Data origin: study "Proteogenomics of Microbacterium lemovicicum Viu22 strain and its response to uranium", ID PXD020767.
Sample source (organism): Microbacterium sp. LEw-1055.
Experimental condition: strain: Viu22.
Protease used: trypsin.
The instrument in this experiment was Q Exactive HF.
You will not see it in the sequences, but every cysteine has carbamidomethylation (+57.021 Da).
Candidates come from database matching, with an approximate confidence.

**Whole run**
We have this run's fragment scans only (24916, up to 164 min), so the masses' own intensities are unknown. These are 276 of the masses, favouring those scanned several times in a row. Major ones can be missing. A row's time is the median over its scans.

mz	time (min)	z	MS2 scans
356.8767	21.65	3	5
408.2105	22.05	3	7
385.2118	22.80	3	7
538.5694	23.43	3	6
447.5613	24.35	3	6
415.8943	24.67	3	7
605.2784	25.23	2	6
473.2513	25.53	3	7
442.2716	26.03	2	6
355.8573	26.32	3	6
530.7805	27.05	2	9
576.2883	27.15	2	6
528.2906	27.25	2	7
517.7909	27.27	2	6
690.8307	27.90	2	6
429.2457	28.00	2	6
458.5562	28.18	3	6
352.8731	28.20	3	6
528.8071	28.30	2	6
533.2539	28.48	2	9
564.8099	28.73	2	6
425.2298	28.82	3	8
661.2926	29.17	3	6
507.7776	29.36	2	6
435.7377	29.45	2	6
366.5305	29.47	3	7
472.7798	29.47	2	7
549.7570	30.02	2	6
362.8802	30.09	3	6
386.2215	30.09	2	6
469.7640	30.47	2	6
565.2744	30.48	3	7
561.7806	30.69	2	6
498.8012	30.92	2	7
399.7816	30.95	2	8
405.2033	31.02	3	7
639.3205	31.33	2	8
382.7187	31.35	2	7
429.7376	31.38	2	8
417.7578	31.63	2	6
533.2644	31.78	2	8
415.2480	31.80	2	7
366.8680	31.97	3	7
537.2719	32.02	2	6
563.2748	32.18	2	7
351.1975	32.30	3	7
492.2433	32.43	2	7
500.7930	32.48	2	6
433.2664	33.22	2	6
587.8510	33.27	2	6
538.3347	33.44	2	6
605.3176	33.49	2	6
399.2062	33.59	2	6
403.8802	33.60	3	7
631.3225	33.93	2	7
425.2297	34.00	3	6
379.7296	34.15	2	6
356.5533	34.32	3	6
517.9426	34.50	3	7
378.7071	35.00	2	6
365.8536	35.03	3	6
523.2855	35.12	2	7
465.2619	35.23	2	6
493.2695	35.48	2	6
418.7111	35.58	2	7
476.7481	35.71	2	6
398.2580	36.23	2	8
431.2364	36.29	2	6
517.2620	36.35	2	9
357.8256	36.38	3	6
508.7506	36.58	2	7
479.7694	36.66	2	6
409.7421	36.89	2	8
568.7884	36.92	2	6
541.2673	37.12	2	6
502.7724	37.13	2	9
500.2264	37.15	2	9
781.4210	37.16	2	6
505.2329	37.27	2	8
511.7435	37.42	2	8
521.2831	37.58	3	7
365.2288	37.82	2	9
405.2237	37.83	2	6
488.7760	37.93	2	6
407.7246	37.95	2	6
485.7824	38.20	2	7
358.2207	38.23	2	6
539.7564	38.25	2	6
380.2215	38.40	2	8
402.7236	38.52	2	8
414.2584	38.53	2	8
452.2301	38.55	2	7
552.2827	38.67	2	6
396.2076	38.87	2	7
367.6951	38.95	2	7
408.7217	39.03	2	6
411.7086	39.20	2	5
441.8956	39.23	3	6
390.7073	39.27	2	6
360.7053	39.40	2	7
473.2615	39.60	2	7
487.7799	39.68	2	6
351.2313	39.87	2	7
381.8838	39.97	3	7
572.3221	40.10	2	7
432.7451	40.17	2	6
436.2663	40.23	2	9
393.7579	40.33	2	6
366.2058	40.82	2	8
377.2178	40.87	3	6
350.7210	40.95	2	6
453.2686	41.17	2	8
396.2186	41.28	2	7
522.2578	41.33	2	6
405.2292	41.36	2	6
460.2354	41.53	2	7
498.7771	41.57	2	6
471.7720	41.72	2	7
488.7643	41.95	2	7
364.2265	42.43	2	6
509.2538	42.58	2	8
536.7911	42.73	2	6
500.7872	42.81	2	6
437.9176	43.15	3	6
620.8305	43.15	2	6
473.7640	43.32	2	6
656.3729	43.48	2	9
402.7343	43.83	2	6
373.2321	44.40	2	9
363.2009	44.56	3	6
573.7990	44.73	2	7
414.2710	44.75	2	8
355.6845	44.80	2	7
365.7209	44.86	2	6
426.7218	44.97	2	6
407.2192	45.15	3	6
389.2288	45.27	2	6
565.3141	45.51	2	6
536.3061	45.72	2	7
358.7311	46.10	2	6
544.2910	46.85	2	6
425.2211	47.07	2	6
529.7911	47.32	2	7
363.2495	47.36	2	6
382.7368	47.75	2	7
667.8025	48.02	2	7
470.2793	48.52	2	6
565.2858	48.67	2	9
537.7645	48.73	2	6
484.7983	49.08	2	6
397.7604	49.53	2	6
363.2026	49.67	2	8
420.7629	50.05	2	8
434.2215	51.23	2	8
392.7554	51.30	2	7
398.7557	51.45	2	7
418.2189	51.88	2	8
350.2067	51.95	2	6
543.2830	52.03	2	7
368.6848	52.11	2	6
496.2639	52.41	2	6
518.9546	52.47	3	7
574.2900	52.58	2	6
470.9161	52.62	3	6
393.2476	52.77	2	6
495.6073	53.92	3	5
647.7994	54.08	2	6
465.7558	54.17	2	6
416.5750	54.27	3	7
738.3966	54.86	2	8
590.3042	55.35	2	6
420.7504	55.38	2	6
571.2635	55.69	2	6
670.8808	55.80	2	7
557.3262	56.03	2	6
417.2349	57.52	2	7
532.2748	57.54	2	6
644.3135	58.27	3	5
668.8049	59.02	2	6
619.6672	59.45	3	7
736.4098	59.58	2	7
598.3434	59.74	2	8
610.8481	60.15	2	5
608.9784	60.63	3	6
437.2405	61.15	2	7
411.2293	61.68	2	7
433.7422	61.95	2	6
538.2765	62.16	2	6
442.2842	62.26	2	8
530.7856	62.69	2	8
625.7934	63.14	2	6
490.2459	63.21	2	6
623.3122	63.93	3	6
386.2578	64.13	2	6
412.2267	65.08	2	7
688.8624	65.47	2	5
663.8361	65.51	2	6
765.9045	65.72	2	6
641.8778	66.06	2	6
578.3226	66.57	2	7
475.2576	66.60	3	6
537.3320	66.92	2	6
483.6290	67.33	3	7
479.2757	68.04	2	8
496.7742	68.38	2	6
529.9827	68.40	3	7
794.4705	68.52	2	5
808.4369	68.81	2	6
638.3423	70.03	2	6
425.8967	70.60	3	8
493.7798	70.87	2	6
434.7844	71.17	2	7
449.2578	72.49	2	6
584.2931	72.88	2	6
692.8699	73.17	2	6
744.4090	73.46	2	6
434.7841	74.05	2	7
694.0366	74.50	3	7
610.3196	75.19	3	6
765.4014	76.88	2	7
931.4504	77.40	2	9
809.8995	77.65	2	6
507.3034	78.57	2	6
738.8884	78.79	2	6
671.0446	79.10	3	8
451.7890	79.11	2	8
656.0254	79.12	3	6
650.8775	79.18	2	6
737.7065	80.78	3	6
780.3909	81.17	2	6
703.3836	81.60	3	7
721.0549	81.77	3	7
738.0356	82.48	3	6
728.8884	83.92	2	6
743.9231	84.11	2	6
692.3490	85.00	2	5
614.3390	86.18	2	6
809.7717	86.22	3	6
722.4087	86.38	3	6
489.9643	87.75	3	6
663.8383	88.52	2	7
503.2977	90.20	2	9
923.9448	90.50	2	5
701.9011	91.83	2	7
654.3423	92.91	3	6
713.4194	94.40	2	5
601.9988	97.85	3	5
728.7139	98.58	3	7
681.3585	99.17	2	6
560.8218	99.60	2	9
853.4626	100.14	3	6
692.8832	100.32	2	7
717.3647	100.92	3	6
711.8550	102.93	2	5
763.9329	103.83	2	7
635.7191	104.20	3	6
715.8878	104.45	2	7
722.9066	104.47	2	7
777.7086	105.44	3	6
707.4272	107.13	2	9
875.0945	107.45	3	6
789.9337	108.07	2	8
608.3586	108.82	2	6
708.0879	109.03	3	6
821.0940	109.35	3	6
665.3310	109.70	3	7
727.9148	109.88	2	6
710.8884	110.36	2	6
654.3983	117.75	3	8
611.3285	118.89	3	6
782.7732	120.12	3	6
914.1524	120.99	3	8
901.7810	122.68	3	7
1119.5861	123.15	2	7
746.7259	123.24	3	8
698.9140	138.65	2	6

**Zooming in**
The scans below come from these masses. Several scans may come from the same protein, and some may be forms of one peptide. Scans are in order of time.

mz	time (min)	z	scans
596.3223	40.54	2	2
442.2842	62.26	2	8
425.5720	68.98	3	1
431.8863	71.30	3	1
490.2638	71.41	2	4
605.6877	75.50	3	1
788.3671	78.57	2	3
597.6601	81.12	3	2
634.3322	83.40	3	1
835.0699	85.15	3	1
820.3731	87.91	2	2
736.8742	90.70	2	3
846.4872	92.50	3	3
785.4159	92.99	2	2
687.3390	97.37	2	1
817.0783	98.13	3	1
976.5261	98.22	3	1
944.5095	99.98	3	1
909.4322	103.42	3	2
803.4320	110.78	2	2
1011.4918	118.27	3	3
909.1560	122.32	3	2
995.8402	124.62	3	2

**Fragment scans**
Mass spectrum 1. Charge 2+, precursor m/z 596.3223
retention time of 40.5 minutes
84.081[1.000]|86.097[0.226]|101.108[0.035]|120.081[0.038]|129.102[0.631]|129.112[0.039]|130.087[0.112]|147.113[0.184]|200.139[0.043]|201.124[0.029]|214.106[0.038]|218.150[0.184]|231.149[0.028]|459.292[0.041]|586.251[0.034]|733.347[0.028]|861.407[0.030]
Best match: KFDDQVGAIAK (high)
Ions assigned: 84.08 imm. K-NH3; 86.10 imm. L/I; 101.11 a1; 120.08 imm. F; 129.10 y1-H2O; 130.09 y1-NH3; 147.11 y1; 200.14 y2-H2O; 201.12 y2-NH3; 218.15 y2; 459.29 y5; 733.35 b6; 861.41 b8

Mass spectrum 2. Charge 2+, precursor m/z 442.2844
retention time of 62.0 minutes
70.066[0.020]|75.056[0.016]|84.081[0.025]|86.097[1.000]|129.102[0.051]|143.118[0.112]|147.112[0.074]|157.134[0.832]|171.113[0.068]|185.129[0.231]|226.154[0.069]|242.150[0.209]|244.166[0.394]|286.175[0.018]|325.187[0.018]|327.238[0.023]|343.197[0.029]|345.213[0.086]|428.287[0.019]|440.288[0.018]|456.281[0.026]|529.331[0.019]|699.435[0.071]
Best match: ALGIALTPK (very high)
Ions assigned: 70.07 imm. P; 84.08 imm. K-NH3; 86.10 imm. L/I; 129.10 y1-H2O; 143.12 internal LG-CO; 147.11 y1; 157.13 a2; 171.11 internal LG; 185.13 b2; 226.15 y2-H2O; 242.15 b3; 244.17 y2; 286.18 internal ALT; 345.21 y3; 440.29 y4-H2O; 529.33 y5; 699.44 y7

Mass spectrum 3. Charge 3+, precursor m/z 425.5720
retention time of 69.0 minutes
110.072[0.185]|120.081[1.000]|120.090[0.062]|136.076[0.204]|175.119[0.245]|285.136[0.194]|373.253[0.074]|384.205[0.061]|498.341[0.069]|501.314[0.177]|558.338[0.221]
Best match: HFVVSFGGAVVR (very high)
Ions assigned: 110.07 imm. H; 120.08 imm. F; 175.12 y1; 285.14 b2; 373.25 y3; 384.21 b3; 501.31 y5; 558.34 y6

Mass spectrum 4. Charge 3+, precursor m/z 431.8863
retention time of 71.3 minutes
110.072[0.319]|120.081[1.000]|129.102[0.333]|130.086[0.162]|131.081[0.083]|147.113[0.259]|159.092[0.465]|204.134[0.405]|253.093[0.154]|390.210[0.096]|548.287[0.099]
Best match: FVHDFVSAWGK isolated at M+1 (high)
Ions assigned: 110.07 imm. H; 120.08 imm. F; 129.10 y1-H2O; 130.09 y1-NH3; 147.11 y1; 159.09 imm. W; 204.13 y2; 253.09 internal HD; 390.21 y3; 548.29 y5

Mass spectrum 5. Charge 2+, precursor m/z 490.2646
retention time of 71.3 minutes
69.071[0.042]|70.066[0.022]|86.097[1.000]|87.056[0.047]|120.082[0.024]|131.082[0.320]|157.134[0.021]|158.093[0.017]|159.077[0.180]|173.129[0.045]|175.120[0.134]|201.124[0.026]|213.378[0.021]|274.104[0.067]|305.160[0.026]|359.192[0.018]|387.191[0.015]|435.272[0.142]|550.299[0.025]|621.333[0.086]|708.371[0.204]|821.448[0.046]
Best match: SAISADLFR (very high)
Ions assigned: 86.10 imm. L/I; 120.08 imm. F; 131.08 a2; 158.09 y1-NH3; 159.08 b2; 173.13 internal IS-CO; 175.12 y1; 201.12 internal IS; 274.10 internal SAD; 305.16 y2-NH3; 359.19 b4; 387.19 internal ISAD; 435.27 y3; 550.30 y4; 621.33 y5; 708.37 y6; 821.45 y7

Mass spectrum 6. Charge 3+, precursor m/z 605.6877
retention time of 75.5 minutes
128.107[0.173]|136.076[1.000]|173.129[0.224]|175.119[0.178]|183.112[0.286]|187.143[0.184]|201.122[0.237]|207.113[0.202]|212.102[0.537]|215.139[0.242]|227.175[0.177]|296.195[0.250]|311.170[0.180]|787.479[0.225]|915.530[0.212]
Best match: VTLLYPNVQGVSQLKR (high)
Ions assigned: 136.08 imm. Y; 173.13 a2; 175.12 y1; 183.11 b2-H2O; 187.14 internal TL-CO; 201.12 b2; 212.10 internal PN; 215.14 internal TL; 227.18 internal LL; 296.20 b3-H2O; 311.17 internal PNV; 787.48 y7; 915.53 y8

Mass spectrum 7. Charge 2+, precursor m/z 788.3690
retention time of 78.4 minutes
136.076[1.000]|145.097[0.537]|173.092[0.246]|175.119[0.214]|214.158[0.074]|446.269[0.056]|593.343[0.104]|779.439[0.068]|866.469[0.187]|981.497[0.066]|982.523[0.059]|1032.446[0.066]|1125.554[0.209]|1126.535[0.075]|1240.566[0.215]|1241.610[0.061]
Best match: TAYDGSDSSVFSLAR (very high)
Ions assigned: 136.08 imm. Y; 145.10 a2; 173.09 b2; 175.12 y1; 446.27 y4; 593.34 y5; 779.44 y7; 866.47 y8; 981.50 y9; 1125.55 y11; 1240.57 y12

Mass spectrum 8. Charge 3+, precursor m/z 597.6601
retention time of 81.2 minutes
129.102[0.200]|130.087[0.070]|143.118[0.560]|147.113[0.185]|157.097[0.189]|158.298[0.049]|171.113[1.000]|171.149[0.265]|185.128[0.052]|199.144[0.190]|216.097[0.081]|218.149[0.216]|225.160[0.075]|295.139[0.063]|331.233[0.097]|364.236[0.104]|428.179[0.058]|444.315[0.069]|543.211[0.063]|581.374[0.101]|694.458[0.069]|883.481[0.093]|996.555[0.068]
Best match: VAVPSQDDADVLHIIAK (high)
Ions assigned: 129.10 y1-H2O; 130.09 y1-NH3; 143.12 a2; 147.11 y1; 171.11 b2; 185.13 internal IA; 216.10 internal SQ; 218.15 y2; 331.23 y3; 364.24 internal LHI; 428.18 internal PSQD; 444.32 y4; 581.37 y5; 694.46 y6

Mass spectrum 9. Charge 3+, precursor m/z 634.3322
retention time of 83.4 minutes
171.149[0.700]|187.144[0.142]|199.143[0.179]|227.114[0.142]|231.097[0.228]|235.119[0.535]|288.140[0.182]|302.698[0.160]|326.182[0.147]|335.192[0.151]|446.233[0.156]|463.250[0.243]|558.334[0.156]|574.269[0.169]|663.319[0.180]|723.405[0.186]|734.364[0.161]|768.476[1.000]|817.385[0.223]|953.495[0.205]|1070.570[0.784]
Best match: HPAGGATAATLTEFLQSTK (high)
Ions assigned: 231.10 internal TE; 235.12 b2; 288.14 b3-H2O; 335.19 y3; 463.25 y4; 574.27 b7-H2O; 663.32 b8; 723.41 y6; 734.36 b9; 817.39 b10-H2O; 953.50 y8

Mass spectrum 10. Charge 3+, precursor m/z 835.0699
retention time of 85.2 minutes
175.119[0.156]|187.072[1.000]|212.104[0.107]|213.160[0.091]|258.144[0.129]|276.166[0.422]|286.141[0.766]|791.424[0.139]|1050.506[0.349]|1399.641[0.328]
Best match: GEVLGSFALTEPDHGSDSVSLETR (high)
Ions assigned: 175.12 y1; 187.07 b2; 213.16 internal VL; 258.14 a3; 276.17 y2; 286.14 b3; 791.42 y7; 1050.51 y10; 1399.64 y13

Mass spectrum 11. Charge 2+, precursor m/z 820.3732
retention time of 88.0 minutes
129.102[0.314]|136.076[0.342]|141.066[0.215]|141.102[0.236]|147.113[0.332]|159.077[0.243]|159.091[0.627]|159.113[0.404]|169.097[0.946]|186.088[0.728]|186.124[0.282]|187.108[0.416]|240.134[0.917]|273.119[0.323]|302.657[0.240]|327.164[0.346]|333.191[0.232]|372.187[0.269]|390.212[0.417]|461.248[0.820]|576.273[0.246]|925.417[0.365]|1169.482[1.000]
Best match: VSANVDEYWDAGWK (very high)
Ions assigned: 129.10 y1-H2O; 136.08 imm. Y; 141.07 internal SA-H2O; 147.11 y1; 159.08 internal SA; 159.09 imm. W; 159.11 a2; 169.10 b2-H2O; 186.09 internal AN; 187.11 b2; 240.13 b3-H2O; 273.12 internal SAN; 333.19 y2; 372.19 b4; 390.21 y3; 461.25 y4; 576.27 y5; 925.42 y7; 1169.48 y9

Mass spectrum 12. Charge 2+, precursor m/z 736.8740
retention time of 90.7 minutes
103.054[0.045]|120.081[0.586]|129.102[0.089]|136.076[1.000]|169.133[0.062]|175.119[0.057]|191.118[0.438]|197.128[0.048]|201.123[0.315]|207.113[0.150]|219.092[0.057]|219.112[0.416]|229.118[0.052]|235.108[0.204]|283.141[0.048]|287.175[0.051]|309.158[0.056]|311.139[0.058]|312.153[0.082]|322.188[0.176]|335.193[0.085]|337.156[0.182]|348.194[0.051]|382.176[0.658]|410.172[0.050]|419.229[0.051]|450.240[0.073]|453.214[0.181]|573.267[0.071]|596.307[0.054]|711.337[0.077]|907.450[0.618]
Best match: AFYALPVDNFSTK (very high)
Ions assigned: 120.08 imm. F; 129.10 y1-H2O; 136.08 imm. Y; 169.13 internal PV-CO; 191.12 a2; 197.13 internal PV; 207.11 internal YA-CO; 219.11 b2; 235.11 internal YA; 311.14 internal FY; 335.19 y3; 348.19 internal YAL; 382.18 b3; 453.21 b4; 573.27 internal PVDNF; 596.31 y5; 711.34 y6; 907.45 y8

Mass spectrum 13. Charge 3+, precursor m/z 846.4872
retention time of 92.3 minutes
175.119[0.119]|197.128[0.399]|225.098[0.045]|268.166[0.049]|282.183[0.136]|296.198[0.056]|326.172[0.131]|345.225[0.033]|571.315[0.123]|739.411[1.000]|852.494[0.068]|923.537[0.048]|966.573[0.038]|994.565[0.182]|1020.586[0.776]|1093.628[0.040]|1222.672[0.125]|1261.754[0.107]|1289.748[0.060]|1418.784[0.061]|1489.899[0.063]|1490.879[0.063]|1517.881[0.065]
Best match: LDPVTASRPLTAPVVPAIPAPEVAR (high)
Ions assigned: 175.12 y1; 197.13 internal PV; 268.17 internal APV; 282.18 internal PAI; 296.20 internal PVV; 326.17 b3; 345.23 y3; 571.32 y5; 739.41 y7; 852.49 y8; 923.54 y9; 1020.59 y10; 1222.67 b12; 1517.88 b15

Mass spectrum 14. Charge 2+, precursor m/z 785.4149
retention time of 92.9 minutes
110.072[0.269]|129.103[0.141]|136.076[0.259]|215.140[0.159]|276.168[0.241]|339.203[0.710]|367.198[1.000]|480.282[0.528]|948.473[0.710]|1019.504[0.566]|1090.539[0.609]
Best match: [-17.0265]-QAAILAAGGSITQETR (high)
Ions assigned: 215.14 internal IT; 276.17 y2; 339.20 a4; 367.20 b4; 480.28 b5; 948.47 y9; 1019.50 y10; 1090.54 y11

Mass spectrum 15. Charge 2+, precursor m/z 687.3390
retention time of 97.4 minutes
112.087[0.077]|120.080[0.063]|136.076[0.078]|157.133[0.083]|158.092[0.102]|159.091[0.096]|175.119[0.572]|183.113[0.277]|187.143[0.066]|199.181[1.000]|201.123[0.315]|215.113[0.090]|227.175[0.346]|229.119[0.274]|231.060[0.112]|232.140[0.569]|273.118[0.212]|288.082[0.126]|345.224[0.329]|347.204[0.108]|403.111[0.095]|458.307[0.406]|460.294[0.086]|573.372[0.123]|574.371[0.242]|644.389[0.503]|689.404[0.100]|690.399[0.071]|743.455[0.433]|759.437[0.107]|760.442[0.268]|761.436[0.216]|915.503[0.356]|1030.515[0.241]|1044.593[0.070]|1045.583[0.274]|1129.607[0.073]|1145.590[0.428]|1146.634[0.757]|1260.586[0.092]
Best match: LDDDGDVWLLGR (very high)
Ions assigned: 112.09 imm. R-NH3; 158.09 y1-NH3; 159.09 imm. W; 175.12 y1; 199.18 internal LL-CO; 201.12 a2; 215.11 y2-NH3; 227.18 internal LL; 229.12 b2; 231.06 internal DD; 232.14 y2; 288.08 internal DDG; 345.22 y3; 403.11 internal DDDG; 458.31 y4; 644.39 y5; 743.46 y6; 915.50 y8; 1260.59 y11

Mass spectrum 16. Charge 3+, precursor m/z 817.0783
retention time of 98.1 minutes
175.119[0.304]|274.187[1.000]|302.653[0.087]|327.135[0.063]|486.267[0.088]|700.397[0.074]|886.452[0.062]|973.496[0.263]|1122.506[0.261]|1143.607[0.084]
Best match: GIELHEADDAALAGISADLTPDVR (high)
Ions assigned: 175.12 y1; 274.19 y2; 486.27 y4; 700.40 y6; 973.50 y9; 1122.51 b11; 1143.61 y11

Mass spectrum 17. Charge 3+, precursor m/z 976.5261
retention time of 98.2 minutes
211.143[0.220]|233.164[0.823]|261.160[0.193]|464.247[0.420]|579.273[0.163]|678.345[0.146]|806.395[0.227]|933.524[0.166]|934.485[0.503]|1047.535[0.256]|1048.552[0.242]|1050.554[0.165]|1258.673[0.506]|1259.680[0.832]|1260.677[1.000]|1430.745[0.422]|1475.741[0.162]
Best match: no peptide assigned

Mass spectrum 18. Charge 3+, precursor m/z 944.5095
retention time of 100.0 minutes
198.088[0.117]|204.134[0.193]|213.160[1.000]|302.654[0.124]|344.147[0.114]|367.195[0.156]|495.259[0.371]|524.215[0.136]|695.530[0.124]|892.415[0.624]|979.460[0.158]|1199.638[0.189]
Best match: LVIGGDGAIRPYVVINTLSPNADGAYGK isolated at M+1 (low)
Ions assigned: 204.13 y2; 213.16 b2; 367.20 y3; 495.26 y5; 892.42 y9; 979.46 y10

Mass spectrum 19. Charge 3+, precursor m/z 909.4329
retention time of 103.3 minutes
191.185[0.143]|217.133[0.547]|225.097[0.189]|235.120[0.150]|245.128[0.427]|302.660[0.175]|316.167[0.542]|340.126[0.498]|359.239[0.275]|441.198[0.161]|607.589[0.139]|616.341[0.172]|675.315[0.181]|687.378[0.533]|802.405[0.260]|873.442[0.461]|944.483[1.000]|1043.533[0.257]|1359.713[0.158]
Best match: SHDPHPLDDPAADPFAVAADAAADIAR (high)
Ions assigned: 217.13 internal PF-CO; 225.10 b2; 235.12 internal PH; 245.13 internal PF; 316.17 internal PFA; 340.13 b3; 359.24 y3; 441.20 b8-H2O 2+; 616.34 y6; 687.38 y7; 802.41 y8; 873.44 y9; 944.48 y10; 1043.53 y11

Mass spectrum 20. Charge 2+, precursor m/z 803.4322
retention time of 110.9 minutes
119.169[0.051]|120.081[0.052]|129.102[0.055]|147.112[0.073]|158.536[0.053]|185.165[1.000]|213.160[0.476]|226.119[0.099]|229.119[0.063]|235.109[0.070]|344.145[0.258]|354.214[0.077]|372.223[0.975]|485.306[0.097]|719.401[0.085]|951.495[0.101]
Best match: VILDDVTMSFLPGAK (high)
Ions assigned: 120.08 imm. F; 129.10 y1-H2O; 147.11 y1; 185.17 a2; 213.16 b2; 226.12 internal PGA; 229.12 internal LD; 344.15 internal LDD; 354.21 y4-H2O; 372.22 y4; 485.31 y5; 719.40 y7; 951.50 y9

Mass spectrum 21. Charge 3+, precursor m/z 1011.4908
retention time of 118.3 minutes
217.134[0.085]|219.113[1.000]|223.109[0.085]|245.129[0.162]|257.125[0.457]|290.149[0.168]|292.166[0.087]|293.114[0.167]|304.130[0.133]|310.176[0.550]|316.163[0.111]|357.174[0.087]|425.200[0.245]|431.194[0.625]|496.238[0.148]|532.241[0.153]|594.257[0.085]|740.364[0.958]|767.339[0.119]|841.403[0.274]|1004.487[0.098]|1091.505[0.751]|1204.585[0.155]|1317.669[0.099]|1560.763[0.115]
Best match: AFAGQYEIDSYKVNELISYTPFADYK (very high)
Ions assigned: 217.13 internal PF-CO; 219.11 b2; 245.13 internal PF; 257.13 internal AGQ; 290.15 b3; 292.17 y2-H2O; 293.11 internal YE; 310.18 y2; 316.16 internal PFA; 357.17 internal NEL; 425.20 y3; 431.19 internal PFAD; 496.24 y4; 594.26 internal PFADY; 740.36 y6; 767.34 b7; 841.40 y7; 1004.49 y8; 1091.51 y9; 1204.59 y10; 1317.67 y11; 1560.76 y13

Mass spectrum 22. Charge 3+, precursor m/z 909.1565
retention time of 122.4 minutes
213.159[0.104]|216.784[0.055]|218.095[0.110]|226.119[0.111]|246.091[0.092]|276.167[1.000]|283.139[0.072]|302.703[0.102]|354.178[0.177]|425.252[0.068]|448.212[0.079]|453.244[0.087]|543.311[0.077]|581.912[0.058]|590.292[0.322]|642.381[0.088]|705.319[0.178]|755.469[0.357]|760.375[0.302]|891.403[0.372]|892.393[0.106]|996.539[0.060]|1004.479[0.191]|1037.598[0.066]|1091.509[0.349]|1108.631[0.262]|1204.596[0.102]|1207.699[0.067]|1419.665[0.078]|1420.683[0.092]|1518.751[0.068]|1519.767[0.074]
Best match: VLSDKVIPGAGAVVGSALSIWDAAGDTR (very high)
Ions assigned: 213.16 b2; 226.12 internal PGA; 276.17 y2; 283.14 internal PGAG; 354.18 internal PGAGA; 448.21 y4; 453.24 internal PGAGAV; 543.31 b5; 590.29 y6; 642.38 b6; 705.32 y7; 755.47 b7; 891.40 y8; 1004.48 y9; 1037.60 b11; 1091.51 y10; 1108.63 b12; 1204.60 y11; 1207.70 b13; 1419.67 y14; 1518.75 y15; 1519.77 y15 isotope

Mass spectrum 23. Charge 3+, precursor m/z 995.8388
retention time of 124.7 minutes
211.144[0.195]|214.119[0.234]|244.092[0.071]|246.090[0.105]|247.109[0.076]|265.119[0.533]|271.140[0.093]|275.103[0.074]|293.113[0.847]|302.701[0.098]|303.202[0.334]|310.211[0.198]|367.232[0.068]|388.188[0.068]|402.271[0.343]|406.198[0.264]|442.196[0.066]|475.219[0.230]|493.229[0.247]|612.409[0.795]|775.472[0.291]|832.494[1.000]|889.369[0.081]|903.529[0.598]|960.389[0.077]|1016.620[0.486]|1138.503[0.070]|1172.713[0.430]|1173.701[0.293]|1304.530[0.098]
Best match: unassigned

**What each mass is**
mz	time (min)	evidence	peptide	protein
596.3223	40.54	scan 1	KFDDQVGAIAK	ispG
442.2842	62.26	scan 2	ALGIALTPK	-
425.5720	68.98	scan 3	HFVVSFGGAVVR	-
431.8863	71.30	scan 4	FVHDFVSAWGK isolated at M+1	-
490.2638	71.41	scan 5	SAISADLFR	-
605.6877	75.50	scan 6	VTLLYPNVQGVSQLKR	polA
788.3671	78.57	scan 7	TAYDGSDSSVFSLAR	-
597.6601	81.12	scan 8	VAVPSQDDADVLHIIAK	ispG
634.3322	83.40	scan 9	HPAGGATAATLTEFLQSTK	-
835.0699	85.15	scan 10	GEVLGSFALTEPDHGSDSVSLETR	-
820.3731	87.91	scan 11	VSANVDEYWDAGWK	-
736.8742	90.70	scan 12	AFYALPVDNFSTK	polA
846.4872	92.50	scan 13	LDPVTASRPLTAPVVPAIPAPEVAR	-
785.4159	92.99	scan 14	[-17.0265]-QAAILAAGGSITQETR	-
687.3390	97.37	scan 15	LDDDGDVWLLGR	acs
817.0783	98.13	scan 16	GIELHEADDAALAGISADLTPDVR	-
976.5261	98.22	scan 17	unknown	-
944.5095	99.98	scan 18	LVIGGDGAIRPYVVINTLSPNADGAYGK isolated at M+1 (uncertain)	-
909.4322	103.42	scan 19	SHDPHPLDDPAADPFAVAADAAADIAR	-
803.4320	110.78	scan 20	VILDDVTMSFLPGAK	-
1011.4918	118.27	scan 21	AFAGQYEIDSYKVNELISYTPFADYK	-
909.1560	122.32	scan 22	VLSDKVIPGAGAVVGSALSIWDAAGDTR	-
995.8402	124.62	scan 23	unknown	-

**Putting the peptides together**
- Scans 1 and 8: 2 peptides of 4-hydroxy-3-methylbut-2-en-1-yl diphosphate synthase (flavodoxin) (ispG, A0A147EXR6, Microbacterium testaceum). These scans cover residues 63-79 and 116-126 of its 376 residues.
- Scans 6 and 12: 2 peptides of DNA polymerase I (polA, A0A4Y3QL70, Microbacterium testaceum). These scans cover residues 21-33 and 151-166 of its 878 residues.